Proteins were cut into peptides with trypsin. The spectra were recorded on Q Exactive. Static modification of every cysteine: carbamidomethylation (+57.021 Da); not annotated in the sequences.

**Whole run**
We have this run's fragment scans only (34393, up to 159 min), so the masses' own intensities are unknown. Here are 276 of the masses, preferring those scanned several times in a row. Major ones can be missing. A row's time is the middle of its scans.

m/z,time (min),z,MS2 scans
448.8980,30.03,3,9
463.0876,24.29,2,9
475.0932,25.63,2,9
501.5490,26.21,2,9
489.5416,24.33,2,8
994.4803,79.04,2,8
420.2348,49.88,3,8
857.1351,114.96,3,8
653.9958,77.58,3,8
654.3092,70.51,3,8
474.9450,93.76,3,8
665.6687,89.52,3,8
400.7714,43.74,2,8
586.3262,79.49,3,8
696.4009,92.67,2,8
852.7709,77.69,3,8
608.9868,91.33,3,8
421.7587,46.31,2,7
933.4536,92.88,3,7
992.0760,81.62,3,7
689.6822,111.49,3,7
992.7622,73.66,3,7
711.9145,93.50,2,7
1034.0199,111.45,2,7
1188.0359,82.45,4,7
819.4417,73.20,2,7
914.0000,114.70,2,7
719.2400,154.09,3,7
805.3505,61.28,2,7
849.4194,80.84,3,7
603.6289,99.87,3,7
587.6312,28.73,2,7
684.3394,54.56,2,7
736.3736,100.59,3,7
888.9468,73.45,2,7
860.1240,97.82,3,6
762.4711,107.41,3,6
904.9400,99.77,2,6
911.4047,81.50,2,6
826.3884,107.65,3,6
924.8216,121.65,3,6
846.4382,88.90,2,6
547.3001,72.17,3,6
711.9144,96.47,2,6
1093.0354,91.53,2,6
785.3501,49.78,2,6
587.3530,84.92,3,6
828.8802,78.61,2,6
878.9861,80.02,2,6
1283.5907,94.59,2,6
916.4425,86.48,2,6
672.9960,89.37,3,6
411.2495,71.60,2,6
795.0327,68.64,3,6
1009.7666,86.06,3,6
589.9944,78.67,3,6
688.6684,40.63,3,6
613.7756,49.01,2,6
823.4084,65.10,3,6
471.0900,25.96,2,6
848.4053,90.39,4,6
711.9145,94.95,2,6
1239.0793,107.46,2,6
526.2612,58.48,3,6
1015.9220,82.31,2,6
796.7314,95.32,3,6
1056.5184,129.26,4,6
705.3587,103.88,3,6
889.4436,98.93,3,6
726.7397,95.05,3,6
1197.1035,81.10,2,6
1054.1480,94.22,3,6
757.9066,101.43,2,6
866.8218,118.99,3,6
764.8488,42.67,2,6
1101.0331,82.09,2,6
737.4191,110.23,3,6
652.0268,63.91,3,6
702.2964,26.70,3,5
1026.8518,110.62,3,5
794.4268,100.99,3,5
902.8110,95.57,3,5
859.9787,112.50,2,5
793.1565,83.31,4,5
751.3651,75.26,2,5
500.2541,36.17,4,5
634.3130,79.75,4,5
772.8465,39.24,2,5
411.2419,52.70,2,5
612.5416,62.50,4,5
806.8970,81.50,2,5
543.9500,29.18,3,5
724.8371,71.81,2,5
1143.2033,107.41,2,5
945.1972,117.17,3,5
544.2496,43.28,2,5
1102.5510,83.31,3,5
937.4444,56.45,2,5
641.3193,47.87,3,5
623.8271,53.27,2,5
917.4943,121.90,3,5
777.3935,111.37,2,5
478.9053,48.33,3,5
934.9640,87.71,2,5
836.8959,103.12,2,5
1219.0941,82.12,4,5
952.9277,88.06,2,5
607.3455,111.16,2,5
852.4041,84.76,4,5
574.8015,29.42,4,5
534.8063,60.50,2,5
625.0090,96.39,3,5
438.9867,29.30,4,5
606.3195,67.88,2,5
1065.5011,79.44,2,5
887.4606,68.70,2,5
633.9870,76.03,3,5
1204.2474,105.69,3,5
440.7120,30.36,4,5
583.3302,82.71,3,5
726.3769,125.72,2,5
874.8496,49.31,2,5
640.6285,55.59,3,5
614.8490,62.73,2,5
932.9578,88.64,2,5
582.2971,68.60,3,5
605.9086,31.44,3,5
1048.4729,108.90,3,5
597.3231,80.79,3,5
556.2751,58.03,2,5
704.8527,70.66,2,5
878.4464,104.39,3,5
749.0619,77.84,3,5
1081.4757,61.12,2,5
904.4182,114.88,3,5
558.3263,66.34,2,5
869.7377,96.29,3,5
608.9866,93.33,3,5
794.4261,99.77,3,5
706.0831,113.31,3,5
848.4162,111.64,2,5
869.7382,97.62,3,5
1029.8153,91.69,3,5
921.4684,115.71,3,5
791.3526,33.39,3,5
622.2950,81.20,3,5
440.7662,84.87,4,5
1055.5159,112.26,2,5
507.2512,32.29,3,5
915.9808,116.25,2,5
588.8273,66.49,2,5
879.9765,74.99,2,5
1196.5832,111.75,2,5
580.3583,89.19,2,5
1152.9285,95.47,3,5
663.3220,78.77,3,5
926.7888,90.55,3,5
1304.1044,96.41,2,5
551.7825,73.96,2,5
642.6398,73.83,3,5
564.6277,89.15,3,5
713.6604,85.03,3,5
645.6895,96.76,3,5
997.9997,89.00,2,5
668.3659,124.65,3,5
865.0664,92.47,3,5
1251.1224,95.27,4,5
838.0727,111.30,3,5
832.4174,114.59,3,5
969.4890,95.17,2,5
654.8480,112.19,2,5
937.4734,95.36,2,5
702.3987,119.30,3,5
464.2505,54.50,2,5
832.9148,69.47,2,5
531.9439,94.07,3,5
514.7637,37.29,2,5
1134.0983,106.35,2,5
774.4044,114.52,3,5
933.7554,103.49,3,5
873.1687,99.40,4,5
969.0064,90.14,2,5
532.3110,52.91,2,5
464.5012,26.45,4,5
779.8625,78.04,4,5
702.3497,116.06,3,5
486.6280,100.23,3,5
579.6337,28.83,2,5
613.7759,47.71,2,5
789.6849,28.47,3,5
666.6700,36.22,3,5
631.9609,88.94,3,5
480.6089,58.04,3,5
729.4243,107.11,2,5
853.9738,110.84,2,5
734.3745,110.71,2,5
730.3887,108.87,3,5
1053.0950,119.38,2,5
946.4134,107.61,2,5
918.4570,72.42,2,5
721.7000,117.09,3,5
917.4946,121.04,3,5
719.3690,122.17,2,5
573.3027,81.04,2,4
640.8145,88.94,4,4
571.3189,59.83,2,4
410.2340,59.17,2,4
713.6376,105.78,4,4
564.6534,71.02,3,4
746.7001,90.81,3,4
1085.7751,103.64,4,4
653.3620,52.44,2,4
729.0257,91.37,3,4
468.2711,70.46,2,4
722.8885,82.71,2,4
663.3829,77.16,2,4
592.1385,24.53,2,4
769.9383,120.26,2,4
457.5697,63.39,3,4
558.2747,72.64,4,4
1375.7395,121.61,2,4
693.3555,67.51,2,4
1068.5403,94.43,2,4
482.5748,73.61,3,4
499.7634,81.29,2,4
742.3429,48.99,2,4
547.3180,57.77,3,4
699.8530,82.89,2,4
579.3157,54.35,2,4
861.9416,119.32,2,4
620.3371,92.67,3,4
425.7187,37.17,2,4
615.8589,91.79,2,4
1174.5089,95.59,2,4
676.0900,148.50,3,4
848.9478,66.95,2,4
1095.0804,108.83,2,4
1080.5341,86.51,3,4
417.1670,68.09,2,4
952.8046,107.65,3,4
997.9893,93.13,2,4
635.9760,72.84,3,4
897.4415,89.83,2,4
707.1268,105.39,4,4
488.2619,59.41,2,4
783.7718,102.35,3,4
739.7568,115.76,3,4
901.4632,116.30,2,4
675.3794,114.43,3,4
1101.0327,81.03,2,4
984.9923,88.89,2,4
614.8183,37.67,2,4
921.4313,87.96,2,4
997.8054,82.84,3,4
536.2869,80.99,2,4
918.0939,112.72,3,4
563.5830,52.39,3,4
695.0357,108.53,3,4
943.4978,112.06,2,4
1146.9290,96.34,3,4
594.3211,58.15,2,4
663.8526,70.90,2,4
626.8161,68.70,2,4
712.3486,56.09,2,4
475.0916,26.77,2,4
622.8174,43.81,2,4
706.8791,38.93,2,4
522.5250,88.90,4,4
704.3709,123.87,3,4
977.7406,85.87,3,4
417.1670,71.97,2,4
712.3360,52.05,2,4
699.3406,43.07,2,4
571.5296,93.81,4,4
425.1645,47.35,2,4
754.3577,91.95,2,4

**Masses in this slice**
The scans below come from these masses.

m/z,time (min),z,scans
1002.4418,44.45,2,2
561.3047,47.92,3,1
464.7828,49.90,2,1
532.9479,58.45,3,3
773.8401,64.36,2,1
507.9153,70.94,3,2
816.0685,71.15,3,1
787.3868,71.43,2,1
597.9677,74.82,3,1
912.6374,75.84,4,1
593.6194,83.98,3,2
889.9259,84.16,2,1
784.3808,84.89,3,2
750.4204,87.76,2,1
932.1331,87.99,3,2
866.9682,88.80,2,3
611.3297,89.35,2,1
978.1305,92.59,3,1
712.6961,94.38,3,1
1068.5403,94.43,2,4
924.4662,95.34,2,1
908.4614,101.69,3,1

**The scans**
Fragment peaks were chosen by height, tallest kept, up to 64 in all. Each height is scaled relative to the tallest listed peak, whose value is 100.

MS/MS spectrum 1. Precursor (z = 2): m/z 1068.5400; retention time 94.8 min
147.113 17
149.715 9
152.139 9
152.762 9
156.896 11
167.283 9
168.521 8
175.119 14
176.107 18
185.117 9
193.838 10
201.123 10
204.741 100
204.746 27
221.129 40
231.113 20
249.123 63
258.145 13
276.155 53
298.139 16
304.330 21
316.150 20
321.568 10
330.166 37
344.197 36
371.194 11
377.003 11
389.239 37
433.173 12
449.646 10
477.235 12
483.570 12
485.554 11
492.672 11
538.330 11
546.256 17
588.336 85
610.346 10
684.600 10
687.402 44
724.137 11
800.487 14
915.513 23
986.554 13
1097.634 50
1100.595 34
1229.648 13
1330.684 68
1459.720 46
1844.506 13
Annotation: 147.113 y1 +K, 276.155 y2 +E, 389.239 y3 +I, 588.336 y5 +AQ, 687.402 y6 +V, 800.487 y7 +L, 915.513 y8 +D, 986.554 y9 +A, 1100.595 y10 +N, 1229.648 y11 +E, 1330.684 y12 +T, 1459.720 y13 +E, 249.123 b2 +FT, 477.235 b4 +ID, 258.145 y2-H2O, 231.113 b2-H2O, 344.197 b3-H2O, 546.256 b5-H2O, 221.129 a2, 201.123 int SL, 298.139 int IDS-H2O, 316.150 int IDS, 330.166 int TID, 371.194 int QIE
Top candidate: FTIDSLETENADLVAQIEK - 99%

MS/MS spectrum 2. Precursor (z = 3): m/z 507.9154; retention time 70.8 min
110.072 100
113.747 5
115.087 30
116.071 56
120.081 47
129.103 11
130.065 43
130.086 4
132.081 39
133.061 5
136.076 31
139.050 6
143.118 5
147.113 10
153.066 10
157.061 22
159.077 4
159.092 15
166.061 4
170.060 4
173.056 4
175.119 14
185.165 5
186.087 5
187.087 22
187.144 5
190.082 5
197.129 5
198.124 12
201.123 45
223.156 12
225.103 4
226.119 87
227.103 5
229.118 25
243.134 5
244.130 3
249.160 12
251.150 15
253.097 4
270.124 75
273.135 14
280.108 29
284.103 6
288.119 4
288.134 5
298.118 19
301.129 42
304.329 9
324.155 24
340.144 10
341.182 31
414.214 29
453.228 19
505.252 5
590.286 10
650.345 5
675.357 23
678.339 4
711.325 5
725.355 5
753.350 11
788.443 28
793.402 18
Annotation: 116.071 y1 +P, 244.130 y2 +Q, 341.182 y3 +P, 793.402 y7, 226.119 y2-H2O, 227.103 y2-NH3, 324.155 y3-NH3, 298.118 b2-H2O, 711.325 b5-H2O, 288.134 a2, 340.144 int MAH, 414.214 int LYH, 453.228 int HIMA, 110.072 Imm-H, 136.076 Imm-Y, 159.092 Imm-W
Top candidate: EWLYHIMAHPQP - 90%

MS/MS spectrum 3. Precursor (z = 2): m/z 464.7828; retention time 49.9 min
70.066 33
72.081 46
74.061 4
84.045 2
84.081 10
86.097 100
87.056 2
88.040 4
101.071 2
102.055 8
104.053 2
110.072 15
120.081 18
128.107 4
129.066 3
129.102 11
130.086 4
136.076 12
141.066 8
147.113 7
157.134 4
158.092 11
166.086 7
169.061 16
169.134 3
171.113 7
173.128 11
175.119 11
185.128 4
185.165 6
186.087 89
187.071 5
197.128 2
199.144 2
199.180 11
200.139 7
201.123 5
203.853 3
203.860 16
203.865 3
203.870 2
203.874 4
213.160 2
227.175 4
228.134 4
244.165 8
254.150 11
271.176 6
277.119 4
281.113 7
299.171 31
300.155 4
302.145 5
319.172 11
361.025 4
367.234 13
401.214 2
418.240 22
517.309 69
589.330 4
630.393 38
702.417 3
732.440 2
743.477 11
Annotation: 175.119 y1 +R, 319.172 y3 +GS, 418.240 y4 +V, 517.309 y5 +V, 630.393 y6 +I, 743.477 y7 +L, 186.087 b2 +AN, 299.171 b3 +L, 302.145 y3-NH3, 401.214 y4-NH3, 169.061 b2-NH3, 158.092 a2, 271.176 a3, 185.165 int IV-CO, 199.144 int VV, 199.180 int LI-CO, 200.139 int NL-CO, 213.160 int IV, 227.175 int LI, 228.134 int NL, 72.081 Imm-V, 86.097 Imm-L/I, 87.056 Imm-N
Top candidate: ANLIVVGSR - 99%

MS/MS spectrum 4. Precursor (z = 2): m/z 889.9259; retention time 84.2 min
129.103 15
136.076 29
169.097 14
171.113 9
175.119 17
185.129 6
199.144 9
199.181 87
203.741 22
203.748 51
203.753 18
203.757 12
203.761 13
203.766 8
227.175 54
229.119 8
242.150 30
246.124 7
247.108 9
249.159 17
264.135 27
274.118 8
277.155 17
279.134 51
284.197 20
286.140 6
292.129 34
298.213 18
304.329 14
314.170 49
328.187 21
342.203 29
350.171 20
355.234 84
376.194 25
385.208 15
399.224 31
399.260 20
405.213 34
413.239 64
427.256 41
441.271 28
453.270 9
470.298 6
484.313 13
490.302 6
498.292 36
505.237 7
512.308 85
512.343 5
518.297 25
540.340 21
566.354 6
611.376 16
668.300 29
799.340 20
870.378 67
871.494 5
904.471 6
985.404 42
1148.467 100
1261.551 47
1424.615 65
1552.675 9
Annotation: 175.119 y1 +R, 376.194 y3 +NS, 505.237 y4 +E, 668.300 y5 +Y, 799.340 y6 +M, 870.378 y7 +A, 985.404 y8 +D, 1148.467 y9 +Y, 1261.551 y10 +I, 1424.615 y11 +Y, 1552.675 y12 +Q, 227.175 b2 +LI, 355.234 b3 +Q, 518.297 b4 +Y, 199.181 a2, 490.302 a4, 242.150 int IQ, 249.159 int YI-CO, 264.135 int QY-CO, 277.155 int YI, 292.129 int QY, 405.213 int IQY, 136.076 Imm-Y
Top candidate: LIQYIYDAMYENSR - 99%

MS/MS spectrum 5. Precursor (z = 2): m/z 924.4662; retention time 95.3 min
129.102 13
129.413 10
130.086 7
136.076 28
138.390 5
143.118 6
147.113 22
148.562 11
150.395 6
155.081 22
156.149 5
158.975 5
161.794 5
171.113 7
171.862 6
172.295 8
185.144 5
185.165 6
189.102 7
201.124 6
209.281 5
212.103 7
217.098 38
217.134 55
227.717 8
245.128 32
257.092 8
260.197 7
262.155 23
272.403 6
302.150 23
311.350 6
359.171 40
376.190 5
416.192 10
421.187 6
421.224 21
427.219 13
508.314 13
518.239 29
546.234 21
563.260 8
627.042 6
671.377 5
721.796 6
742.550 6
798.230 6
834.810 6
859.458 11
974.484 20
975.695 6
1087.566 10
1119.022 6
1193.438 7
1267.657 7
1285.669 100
Annotation: 147.113 y1 +K, 260.197 y2 +L, 508.314 y4 +TF, 671.377 y5 +Y, 859.458 y7 +ST, 974.484 y8 +D, 1087.566 y9 +L, 1285.669 y11 +PT, 302.150 b3 +FGP, 563.260 b5 +FN, 129.102 y1-H2O, 130.086 y1-NH3, 1267.657 y11-H2O, 546.234 b5-NH3, 359.171 int PFN, 416.192 int GPFN, 427.219 int PTLD, 136.076 Imm-Y
Top candidate: FGPFNPTLDSTYTFLK - 98%

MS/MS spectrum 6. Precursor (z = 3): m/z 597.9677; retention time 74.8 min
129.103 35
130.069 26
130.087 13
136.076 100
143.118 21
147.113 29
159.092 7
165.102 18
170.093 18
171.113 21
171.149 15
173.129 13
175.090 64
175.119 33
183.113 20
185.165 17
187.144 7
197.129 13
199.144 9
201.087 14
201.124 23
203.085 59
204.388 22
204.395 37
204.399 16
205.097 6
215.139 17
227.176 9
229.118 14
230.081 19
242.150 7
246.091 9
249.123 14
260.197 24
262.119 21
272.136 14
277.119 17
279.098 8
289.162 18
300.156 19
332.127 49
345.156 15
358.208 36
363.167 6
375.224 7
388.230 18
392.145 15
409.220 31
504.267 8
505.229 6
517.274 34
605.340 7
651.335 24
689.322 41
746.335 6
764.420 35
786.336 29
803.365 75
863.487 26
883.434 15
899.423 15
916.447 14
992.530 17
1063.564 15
Annotation: 175.119 y1 +R, 289.162 y2 +N, 388.230 y3 +V, 517.274 y4 +E, 689.322 y6 +GD, 803.365 y7 +N, 916.447 y8 +L, 262.119 b2 +FN, 363.167 b3 +T, 272.136 y2-NH3, 786.336 y7-NH3, 899.423 y8-NH3, 345.156 b3-H2O, 746.335 b7-NH3, 300.156 int GEL
Top candidate: FNTLTGELLNGDEVNR - 99%

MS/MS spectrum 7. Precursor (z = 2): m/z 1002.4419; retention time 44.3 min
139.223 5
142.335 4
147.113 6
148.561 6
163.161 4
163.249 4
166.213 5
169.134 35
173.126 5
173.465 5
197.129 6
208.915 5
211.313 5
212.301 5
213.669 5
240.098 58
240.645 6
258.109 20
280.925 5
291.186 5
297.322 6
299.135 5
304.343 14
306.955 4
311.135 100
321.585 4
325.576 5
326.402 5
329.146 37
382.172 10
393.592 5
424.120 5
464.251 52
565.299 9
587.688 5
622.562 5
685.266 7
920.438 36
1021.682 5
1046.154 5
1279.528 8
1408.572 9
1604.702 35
Annotation: 147.113 y1 +K, 464.251 y4 +PGY, 565.299 y5 +T, 920.438 y8 +PEE, 1279.528 y11 +DDE, 1408.572 y12 +E, 1604.702 y14 +PV, 258.109 b2 +EQ, 329.146 b3 +A, 240.098 b2-H2O, 311.135 b3-H2O, 382.172 b4-H2O, 169.134 int PV-CO, 197.129 int PV, 685.266 int PVEDDE
Top candidate: EQAAPVEDDEPEETPGYK - 99%

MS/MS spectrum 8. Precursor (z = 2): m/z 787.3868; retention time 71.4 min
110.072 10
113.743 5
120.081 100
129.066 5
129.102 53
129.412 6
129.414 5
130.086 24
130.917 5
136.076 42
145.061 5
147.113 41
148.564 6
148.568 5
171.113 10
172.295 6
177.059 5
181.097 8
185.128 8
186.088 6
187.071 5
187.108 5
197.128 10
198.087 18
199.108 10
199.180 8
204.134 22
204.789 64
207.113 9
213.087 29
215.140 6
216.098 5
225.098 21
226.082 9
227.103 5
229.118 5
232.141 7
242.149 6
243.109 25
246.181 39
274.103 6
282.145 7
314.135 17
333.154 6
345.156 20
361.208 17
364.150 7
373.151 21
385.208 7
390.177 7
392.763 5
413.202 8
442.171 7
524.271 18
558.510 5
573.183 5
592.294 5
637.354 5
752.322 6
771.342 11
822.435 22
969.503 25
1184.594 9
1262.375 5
Annotation: 147.113 y1 +K, 246.181 y2 +V, 361.208 y3 +D, 524.271 y4 +Y, 637.354 y5 +I, 822.435 y7 +GQ, 969.503 y8 +F, 1184.594 y10 +SQ, 243.109 b2 +QN, 390.177 b3 +F, 129.102 y1-H2O, 130.086 y1-NH3, 225.098 b2-H2O, 226.082 b2-NH3, 373.151 b3-NH3, 186.088 int GQ, 198.087 int SQ-H2O, 216.098 int SQ, 242.149 int QI, 333.154 int QFG, 120.081 Imm-F, 136.076 Imm-Y
Top candidate: QNFSQFGQIYDVK - 99%

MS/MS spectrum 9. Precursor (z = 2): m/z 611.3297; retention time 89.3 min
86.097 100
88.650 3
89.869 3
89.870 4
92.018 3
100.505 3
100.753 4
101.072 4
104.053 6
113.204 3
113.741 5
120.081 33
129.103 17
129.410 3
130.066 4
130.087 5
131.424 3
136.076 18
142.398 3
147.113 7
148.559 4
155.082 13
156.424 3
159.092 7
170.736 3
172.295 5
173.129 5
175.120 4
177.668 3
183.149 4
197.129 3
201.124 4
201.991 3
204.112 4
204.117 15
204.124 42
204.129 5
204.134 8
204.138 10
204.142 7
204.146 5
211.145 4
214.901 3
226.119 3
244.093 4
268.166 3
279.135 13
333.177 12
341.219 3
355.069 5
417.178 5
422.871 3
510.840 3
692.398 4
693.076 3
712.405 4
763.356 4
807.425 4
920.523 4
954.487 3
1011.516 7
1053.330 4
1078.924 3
Annotation: 147.113 y1 +K, 333.177 y3 +AD, 692.398 y6 +VFL, 807.425 y7 +D, 954.487 y8 +F, 1011.516 y9 +G, 211.145 b2 +LP, 268.166 b3 +G, 129.103 y1-H2O, 130.087 y1-NH3, 183.149 a2, 417.178 int PGFD, 86.097 Imm-L/I, 120.081 Imm-F
Top candidate: LPGFDVFLADK - 85%

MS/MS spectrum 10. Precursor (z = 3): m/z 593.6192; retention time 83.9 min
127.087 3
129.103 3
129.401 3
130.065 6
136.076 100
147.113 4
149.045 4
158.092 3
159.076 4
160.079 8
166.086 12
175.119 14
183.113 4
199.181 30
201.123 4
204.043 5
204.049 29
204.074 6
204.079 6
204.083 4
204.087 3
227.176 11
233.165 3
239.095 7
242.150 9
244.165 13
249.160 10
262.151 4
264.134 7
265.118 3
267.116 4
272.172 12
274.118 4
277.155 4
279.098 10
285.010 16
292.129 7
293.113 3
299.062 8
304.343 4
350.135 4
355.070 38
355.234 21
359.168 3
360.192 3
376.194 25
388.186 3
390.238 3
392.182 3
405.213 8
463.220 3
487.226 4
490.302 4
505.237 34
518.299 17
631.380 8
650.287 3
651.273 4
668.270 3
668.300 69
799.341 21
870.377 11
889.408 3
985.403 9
The same neutral mass as scan 4, in a different charge state and at about the same time. Shared peaks include scan 4's b4, y1, y3, y4, y5, y6, y7 and y8.
Annotation: 175.119 y1 +R, 262.151 y2 +S, 376.194 y3 +N, 505.237 y4 +E, 668.300 y5 +Y, 799.341 y6 +M, 870.377 y7 +A, 985.403 y8 +D, 227.176 b2 +LI, 355.234 b3 +Q, 518.299 b4 +Y, 631.380 b5 +I, 158.092 y1-NH3, 359.168 y3-NH3, 487.226 y4-H2O, 650.287 y5-H2O, 651.273 y5-NH3, 199.181 a2, 490.302 a4, 242.150 int IQ, 249.160 int YI-CO, 264.134 int QY-CO, 265.118 int YE-CO, 277.155 int YI, 279.098 int YD, 292.129 int QY, 293.113 int YE, 350.135 int YDA, 392.182 int IYD, 405.213 int IQY, 463.220 int IYDA, 136.076 Imm-Y
Top candidate: LIQYIYDAMYENSR - 99%

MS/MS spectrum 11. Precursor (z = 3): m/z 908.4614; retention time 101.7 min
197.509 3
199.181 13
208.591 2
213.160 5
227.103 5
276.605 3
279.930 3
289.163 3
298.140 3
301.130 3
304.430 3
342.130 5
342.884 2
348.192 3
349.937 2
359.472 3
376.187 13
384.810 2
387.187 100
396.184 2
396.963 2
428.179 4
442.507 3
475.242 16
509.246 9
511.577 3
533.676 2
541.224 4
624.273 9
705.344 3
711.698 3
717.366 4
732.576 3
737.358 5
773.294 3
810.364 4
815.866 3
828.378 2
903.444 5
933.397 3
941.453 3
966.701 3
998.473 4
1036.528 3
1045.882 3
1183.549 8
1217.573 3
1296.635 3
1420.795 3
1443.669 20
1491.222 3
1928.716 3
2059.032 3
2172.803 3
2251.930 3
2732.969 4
Annotation: 289.163 y2 +NR, 475.242 y3 +W, 717.366 y5 +EI, 903.444 y6 +W, 1217.573 y9 +DAQ, 1443.669 y11 +PE, 1296.635 y23-H2O++, 1036.528 b11-H2O, 199.181 a2, 342.130 int PED, 387.187 int GSLE, 428.179 int PADGS, 541.224 int PEDAQ
Top candidate: LIPADGSLETGLLPEDAQWEIWNR - 90%

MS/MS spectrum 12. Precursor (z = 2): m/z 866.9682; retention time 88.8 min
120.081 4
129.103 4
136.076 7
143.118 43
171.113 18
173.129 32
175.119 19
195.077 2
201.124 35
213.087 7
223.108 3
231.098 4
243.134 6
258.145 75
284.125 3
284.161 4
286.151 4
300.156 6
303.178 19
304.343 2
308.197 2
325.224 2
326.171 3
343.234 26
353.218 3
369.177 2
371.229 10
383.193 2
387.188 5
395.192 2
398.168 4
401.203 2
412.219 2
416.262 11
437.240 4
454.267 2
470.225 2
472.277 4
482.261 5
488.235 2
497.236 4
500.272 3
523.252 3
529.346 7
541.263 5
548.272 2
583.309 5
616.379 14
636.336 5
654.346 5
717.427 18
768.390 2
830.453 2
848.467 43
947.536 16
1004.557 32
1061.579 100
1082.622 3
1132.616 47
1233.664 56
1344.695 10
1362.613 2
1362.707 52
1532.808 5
Annotation: 175.119 y1 +R, 303.178 y2 +Q, 416.262 y3 +I, 529.346 y4 +L, 616.379 y5 +S, 717.427 y6 +T, 848.467 y7 +M, 947.536 y8 +V, 1004.557 y9 +G, 1061.579 y10 +G, 1132.616 y11 +A, 1233.664 y12 +T, 1362.707 y13 +E, 1532.808 y15 +GI, 201.124 b2 +SL, 258.145 b3 +G, 371.229 b4 +I, 500.272 b5 +E, 286.151 y2-NH3, 830.453 y7-H2O, 1344.695 y13-H2O, 353.218 b4-H2O, 482.261 b5-H2O, 583.309 b6-H2O, 654.346 b7-H2O, 768.390 b9-H2O, 173.129 a2, 343.234 a4, 472.277 a5, 143.118 int LG-CO, 171.113 int LG, 213.087 int ET-H2O, 231.098 int ET, 243.134 int IE, 300.156 int GIE, 401.203 int GIET
Top candidate: SLGIETAGGVMTSLIQR - 99%

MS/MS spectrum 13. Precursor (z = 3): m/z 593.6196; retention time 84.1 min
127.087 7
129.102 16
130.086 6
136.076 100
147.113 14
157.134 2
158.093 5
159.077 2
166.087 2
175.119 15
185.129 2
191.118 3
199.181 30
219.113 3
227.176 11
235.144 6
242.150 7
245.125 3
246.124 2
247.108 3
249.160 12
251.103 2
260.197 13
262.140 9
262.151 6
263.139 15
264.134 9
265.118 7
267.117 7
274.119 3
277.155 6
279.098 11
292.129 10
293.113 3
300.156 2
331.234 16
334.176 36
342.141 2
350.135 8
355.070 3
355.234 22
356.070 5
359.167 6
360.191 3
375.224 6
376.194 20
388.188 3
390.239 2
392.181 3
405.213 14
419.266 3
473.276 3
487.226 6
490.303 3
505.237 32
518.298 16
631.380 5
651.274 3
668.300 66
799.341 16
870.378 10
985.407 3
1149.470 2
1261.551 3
The same neutral mass as scan 4, in a different charge state and at about the same time. Recurring here: that scan's y1, y3, y4, y5, y6, y7, y8 and y10.
Annotation: 175.119 y1 +R, 262.151 y2 +S, 376.194 y3 +N, 505.237 y4 +E, 668.300 y5 +Y, 799.341 y6 +M, 870.378 y7 +A, 985.407 y8 +D, 1261.551 y10 +IY, 227.176 b2 +LI, 355.234 b3 +Q, 518.298 b4 +Y, 631.380 b5 +I, 158.093 y1-NH3, 245.125 y2-NH3, 359.167 y3-NH3, 487.226 y4-H2O, 651.274 y5-NH3, 199.181 a2, 490.303 a4, 242.150 int IQ, 249.160 int YI-CO, 251.103 int YD-CO, 264.134 int QY-CO, 265.118 int YE-CO, 277.155 int YI, 279.098 int YD, 292.129 int QY, 293.113 int YE, 350.135 int YDA, 392.181 int IYD, 405.213 int IQY, 136.076 Imm-Y
Top candidate: LIQYIYDAMYENSR - 99%

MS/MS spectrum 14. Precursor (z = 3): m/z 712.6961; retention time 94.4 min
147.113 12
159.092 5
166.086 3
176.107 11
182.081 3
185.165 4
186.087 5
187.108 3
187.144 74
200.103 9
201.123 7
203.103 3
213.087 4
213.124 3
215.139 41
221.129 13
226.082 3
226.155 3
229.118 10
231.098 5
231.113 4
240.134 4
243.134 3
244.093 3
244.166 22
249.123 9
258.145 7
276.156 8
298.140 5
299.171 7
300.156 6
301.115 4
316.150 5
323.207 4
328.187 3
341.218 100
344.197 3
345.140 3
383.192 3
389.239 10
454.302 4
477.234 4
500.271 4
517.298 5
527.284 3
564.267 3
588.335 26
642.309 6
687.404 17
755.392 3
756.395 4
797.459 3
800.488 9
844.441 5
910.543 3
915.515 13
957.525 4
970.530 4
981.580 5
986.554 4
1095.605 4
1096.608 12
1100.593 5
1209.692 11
The same neutral mass as scan 1, at another charge and at about the same time. Shared peaks include that scan's y2, y3, y5, y6, y7, y8, y9 and y10.
Annotation: 147.113 y1 +K, 276.156 y2 +E, 389.239 y3 +I, 517.298 y4 +Q, 588.335 y5 +A, 687.404 y6 +V, 800.488 y7 +L, 915.515 y8 +D, 986.554 y9 +A, 1100.593 y10 +N, 249.123 b2 +FT, 477.234 b4 +ID, 564.267 b5 +S, 258.145 y2-H2O, 500.271 y4-NH3, 231.113 b2-H2O, 344.197 b3-H2O, 221.129 a2, 298.140 int IDS-H2O, 299.171 int VAQ, 300.156 int ADL, 301.115 int NAD, 316.150 int IDS, 328.187 int DLV, 345.140 int TEN
Top candidate: FTIDSLETENADLVAQIEK - 99%

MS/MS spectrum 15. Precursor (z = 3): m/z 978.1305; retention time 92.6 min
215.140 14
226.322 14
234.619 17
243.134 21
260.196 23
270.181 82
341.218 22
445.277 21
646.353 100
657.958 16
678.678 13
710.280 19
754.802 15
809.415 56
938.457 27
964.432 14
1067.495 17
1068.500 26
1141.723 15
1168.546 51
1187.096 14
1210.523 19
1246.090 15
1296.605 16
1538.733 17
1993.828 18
Annotation: 260.196 y2 +LK, 445.277 y4 +GQ, 646.353 y6 +SN, 809.415 y7 +Y, 938.457 y8 +E, 1067.495 y9 +E, 1168.546 y10 +T, 1296.605 y11 +Q, 1538.733 y13 +LE, 270.181 b3 +GVL, 341.218 b4 +A, 1210.523 b11, 215.140 int LE-CO, 243.134 int LE
Top candidate: GVLACLDGYM[Oxidation]NIALEQTEEYSNGQLK - 90%

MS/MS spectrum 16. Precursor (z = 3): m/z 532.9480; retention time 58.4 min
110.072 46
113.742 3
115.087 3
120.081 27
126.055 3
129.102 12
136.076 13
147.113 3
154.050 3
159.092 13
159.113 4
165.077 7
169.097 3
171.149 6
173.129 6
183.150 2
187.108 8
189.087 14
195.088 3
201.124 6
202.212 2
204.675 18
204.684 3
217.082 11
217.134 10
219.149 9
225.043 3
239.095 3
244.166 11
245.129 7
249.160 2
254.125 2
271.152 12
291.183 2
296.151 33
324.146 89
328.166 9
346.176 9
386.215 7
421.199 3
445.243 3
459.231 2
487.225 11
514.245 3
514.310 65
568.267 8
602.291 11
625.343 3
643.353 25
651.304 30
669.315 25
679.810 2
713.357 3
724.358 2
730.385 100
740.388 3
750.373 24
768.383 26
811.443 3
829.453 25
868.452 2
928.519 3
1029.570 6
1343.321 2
Annotation: 147.113 y1 +K, 244.166 y2 +P, 514.310 y5 +GGR, 643.353 y6 +E, 730.385 y7 +S, 829.453 y8 +V, 928.519 y9 +V, 1029.570 y10 +T, 324.146 b2 +HW, 421.199 b3 +P, 568.267 b4 +F, 669.315 b5 +T, 768.383 b6 +V, 129.102 y1-H2O, 625.343 y6-H2O, 713.357 y7-NH3, 811.443 y8-H2O, 651.304 b5-H2O, 750.373 b6-H2O, 296.151 a2, 740.388 a6, 159.113 int VS-CO, 169.097 int VS-H2O, 173.129 int TV-CO, 187.108 int VS, 189.087 int SE-CO, 201.124 int TV, 217.082 int SE, 217.134 int PF-CO, 245.129 int PF, 271.152 int GGR, 328.166 int PFT-H2O, 346.176 int PFT, 445.243 int PFTV, 110.072 Imm-H, 120.081 Imm-F, 159.092 Imm-W
Top candidate: HWPFTVVSEGGRPK - 99%

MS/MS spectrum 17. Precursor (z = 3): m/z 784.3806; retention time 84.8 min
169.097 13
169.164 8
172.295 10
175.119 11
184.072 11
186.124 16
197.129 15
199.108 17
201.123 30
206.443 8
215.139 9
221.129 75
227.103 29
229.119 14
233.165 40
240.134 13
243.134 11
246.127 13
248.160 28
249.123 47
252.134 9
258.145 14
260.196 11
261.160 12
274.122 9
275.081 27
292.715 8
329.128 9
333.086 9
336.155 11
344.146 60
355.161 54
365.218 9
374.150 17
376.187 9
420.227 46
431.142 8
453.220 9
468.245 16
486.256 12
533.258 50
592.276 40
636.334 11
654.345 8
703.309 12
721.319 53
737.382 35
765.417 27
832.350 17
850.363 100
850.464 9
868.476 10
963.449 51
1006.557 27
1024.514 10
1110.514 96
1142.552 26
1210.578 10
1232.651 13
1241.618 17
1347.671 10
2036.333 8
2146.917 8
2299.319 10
Annotation: 260.196 y2 +IK, 420.227 y3 +C, 592.276 y5 +GD, 721.319 y6 +E, 850.363 y7 +E, 963.449 y8 +I, 1110.514 y9 +F, 258.145 b2 +EK, 486.256 b4 +ID, 654.345 b6 +PA, 868.476 b8 +TL, 1142.552 b10 +CN, 1241.618 b11 +V, 703.309 y6-H2O, 832.350 y7-H2O, 240.134 b2-H2O, 468.245 b4-H2O, 636.334 b6-H2O, 737.382 b7-H2O, 850.464 b8-H2O, 169.097 int PA, 197.129 int TL-H2O, 201.123 int ID-CO, 215.139 int TL, 229.119 int ID, 233.165 int FI-CO, 243.134 int IE, 246.127 int LC-CO, 261.160 int FI, 274.122 int LC, 275.081 int CN, 333.086 int GDC, 374.150 int CNV, 431.142 int EEGD
Top candidate: EKIDPATLCNVFIEEGDCIK - 99%
Likely interfering peptide: TFSPEQISSMVLTK [z=2] - 248.160 y2, 249.123 b2, 336.155 b3, 765.417 y7, 1006.557 y9, 1232.651 y11

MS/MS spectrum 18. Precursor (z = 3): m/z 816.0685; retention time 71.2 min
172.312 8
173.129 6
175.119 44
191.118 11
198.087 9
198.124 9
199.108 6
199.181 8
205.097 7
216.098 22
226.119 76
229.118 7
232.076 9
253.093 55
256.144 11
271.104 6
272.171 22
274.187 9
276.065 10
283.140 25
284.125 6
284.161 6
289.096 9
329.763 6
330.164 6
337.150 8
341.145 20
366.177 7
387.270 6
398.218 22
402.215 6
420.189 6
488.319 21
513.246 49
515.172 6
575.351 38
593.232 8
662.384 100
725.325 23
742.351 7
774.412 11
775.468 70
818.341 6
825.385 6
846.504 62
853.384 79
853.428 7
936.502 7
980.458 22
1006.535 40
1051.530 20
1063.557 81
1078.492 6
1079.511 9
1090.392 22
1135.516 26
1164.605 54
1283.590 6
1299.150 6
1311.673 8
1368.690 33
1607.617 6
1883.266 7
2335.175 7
Annotation: 175.119 y1 +R, 274.187 y2 +V, 387.270 y3 +I, 488.319 y4 +T, 575.351 y5 +S, 662.384 y6 +S, 775.468 y7 +L, 846.504 y8 +A, 1006.535 y9 +C, 1063.557 y10 +G, 1164.605 y11 +T, 1311.673 y12 +F, 1368.690 y13 +G, 398.218 b3 +FLH, 513.246 b4 +D, 725.325 b6 +PD, 853.384 b7 +Q, 1078.492 b9 +PQ, 1135.516 b10 +G, 825.385 a7, 198.124 int QP-CO, 205.097 int GF, 226.119 int QP, 232.076 int CA, 253.093 int HD, 283.140 int PQG, 289.096 int GCA, 341.145 int PDQ, 366.177 int LHD
Top candidate: FLHDPDQPQGFTGCALSSTIVR - 99%

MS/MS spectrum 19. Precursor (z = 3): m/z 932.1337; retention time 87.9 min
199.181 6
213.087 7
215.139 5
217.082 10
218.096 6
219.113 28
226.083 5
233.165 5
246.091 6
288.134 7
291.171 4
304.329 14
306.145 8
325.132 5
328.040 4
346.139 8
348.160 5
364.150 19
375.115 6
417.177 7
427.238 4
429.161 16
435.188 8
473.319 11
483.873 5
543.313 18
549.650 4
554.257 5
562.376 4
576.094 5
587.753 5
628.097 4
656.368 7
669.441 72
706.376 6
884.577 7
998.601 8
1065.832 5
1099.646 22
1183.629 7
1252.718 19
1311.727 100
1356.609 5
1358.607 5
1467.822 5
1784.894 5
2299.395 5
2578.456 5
Annotation: 473.319 y4, 669.441 y6 +PV, 998.601 y9 +DTI, 1099.646 y10 +T, 1311.727 y12 +PD, 656.368 y12++, 1467.822 y14 +GV, 1784.894 y17 +DSD, 219.113 b2 +AF, 306.145 b3 +S, 435.188 b4 +E, 288.134 b3-H2O, 417.177 b4-H2O, 213.087 int PD, 215.139 int TI, 217.082 int SE, 346.139 int FSE-H2O, 364.150 int FSE, 375.115 int DSDG, 429.161 int PDTD
Top candidate: AFSEFLESVDSDGVPDTDTIPVGLRK - 90%

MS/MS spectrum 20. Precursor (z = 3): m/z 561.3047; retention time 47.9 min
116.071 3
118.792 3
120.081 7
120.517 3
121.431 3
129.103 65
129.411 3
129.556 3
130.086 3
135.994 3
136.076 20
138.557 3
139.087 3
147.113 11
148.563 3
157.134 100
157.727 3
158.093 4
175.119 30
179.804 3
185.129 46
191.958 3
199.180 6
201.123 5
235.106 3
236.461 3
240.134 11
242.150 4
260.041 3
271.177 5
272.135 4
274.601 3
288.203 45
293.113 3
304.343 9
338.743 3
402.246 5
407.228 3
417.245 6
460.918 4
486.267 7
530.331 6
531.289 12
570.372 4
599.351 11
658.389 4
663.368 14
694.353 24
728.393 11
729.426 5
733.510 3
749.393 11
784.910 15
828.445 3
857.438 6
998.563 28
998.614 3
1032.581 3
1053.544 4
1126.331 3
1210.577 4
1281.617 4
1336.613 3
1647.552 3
Annotation: 175.119 y1 +R, 288.203 y2 +L, 417.245 y3 +E, 530.331 y4 +I, 658.389 y5 +Q, 729.426 y6 +A, 998.563 y9 +PTA, 663.368 y12++ +GNR, 749.393 y14++ +GD, 784.910 y15++ +A, 185.129 b2 +LA, 242.150 b3 +G, 158.093 y1-NH3, 271.177 y2-NH3, 157.134 a2
Top candidate: LAGDGNRPTAAQIELR - 99%

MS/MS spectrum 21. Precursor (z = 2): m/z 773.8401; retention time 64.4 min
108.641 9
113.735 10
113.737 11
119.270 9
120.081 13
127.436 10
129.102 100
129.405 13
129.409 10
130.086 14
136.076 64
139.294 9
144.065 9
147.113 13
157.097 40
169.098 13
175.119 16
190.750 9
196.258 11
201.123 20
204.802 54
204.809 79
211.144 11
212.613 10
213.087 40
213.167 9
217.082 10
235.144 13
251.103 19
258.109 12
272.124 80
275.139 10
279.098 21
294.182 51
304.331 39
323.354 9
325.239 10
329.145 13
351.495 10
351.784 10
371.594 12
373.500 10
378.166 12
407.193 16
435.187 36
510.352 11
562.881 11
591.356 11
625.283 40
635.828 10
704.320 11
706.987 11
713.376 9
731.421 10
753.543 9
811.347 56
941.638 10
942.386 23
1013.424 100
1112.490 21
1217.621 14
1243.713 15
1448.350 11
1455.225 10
Annotation: 147.113 y1 +K, 294.182 y2 +F, 625.283 y5 +SED, 811.347 y7 +GE, 942.386 y8 +M, 1013.424 y9 +A, 1112.490 y10 +V, 157.097 b2 +GV, 272.124 b3 +D, 435.187 b4 +Y, 130.086 y1-NH3, 129.102 a2, 407.193 a4, 217.082 int ES, 251.103 int DY-CO, 279.098 int DY, 378.166 int VDY, 120.081 Imm-F, 136.076 Imm-Y
Top candidate: GVDYVAMGESEDFK - 99%

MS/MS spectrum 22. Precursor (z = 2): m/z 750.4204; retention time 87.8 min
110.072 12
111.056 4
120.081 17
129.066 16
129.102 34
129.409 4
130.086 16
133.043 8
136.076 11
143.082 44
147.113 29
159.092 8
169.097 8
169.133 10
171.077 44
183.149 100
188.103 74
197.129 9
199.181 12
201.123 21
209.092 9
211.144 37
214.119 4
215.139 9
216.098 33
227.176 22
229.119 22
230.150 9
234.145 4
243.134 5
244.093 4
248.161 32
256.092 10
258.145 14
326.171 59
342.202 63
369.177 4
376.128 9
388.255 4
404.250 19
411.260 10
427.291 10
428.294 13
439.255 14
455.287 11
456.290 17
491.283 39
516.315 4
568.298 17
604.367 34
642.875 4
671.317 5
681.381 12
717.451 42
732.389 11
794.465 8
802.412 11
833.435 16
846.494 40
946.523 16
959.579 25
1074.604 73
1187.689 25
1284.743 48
Annotation: 147.113 y1 +K, 248.161 y2 +T, 404.250 y4 +GV, 491.283 y5 +S, 604.367 y6 +L, 717.451 y7 +I, 846.494 y8 +E, 959.579 y9 +L, 1074.604 y10 +D, 1187.689 y11 +L, 1284.743 y12 +P, 642.875 y12++, 216.098 b2 +NT, 129.102 y1-H2O, 130.086 y1-NH3, 230.150 y2-H2O, 188.103 a2, 258.145 int LSG, 326.171 int PLD, 342.202 int LDL, 439.255 int PLDL, 568.298 int PLDLE, 681.381 int PLDLEI
Top candidate: NTPLDLEILSGVTK - 99%
Likely interfering peptide: ISCQVTLLDGTILTTDQLQK [z=3] - 201.123 b2, 388.255 y3, 516.315 y4, 732.389 y6, 802.412 b7, 833.435 y7, 946.523 y8

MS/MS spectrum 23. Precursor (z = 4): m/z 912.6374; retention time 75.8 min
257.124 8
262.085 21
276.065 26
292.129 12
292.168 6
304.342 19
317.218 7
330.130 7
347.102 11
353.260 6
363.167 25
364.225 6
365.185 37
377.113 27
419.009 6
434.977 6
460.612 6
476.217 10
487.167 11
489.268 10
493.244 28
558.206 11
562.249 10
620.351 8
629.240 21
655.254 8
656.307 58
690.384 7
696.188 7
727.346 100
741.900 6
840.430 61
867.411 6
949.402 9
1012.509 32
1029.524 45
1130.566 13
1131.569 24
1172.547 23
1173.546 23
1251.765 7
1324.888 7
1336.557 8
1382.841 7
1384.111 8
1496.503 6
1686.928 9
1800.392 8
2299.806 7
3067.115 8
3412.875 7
Annotation: 365.185 y3 +MSK, 493.244 y4 +Q, 656.307 y5 +Y, 727.346 y6 +A, 840.430 y7 +I, 1012.509 y9 +TA, 1172.547 y10 +C, 1336.557 b11, 949.402 b16++, 476.217 y4-NH3, 262.085 int TC, 276.065 int CD, 292.129 int YQ, 347.102 int CDA, 363.167 int AYQ, 377.113 int TCD, 562.249 int PTSFE, 1173.546 y10 iso1
Top candidate: MNEEEQHSIHTPTSFEMTCDACTAIAYQMSK - 90%

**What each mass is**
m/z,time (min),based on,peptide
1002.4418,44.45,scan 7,EQAAPVEDDEPEETPGYK
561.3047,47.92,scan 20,LAGDGNRPTAAQIELR
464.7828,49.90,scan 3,ANLIVVGSR
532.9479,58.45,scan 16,HWPFTVVSEGGRPK
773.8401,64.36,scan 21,GVDYVAMGESEDFK
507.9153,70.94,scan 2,EWLYHIMAHPQP
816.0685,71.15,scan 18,FLHDPDQPQGFTGCALSSTIVR
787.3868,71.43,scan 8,QNFSQFGQIYDVK
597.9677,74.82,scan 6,FNTLTGELLNGDEVNR
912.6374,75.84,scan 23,MNEEEQHSIHTPTSFEMTCDACTAIAYQMSK
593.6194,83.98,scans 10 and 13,LIQYIYDAMYENSR
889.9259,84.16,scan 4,LIQYIYDAMYENSR
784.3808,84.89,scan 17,EKIDPATLCNVFIEEGDCIK
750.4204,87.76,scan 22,NTPLDLEILSGVTK
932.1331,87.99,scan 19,AFSEFLESVDSDGVPDTDTIPVGLRK
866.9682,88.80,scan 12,SLGIETAGGVMTSLIQR
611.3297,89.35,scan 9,LPGFDVFLADK
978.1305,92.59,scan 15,GVLACLDGYM[Oxidation]NIALEQTEEYSNGQLK
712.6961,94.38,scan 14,FTIDSLETENADLVAQIEK
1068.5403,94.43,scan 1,FTIDSLETENADLVAQIEK
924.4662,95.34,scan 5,FGPFNPTLDSTYTFLK
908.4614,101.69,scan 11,LIPADGSLETGLLPEDAQWEIWNR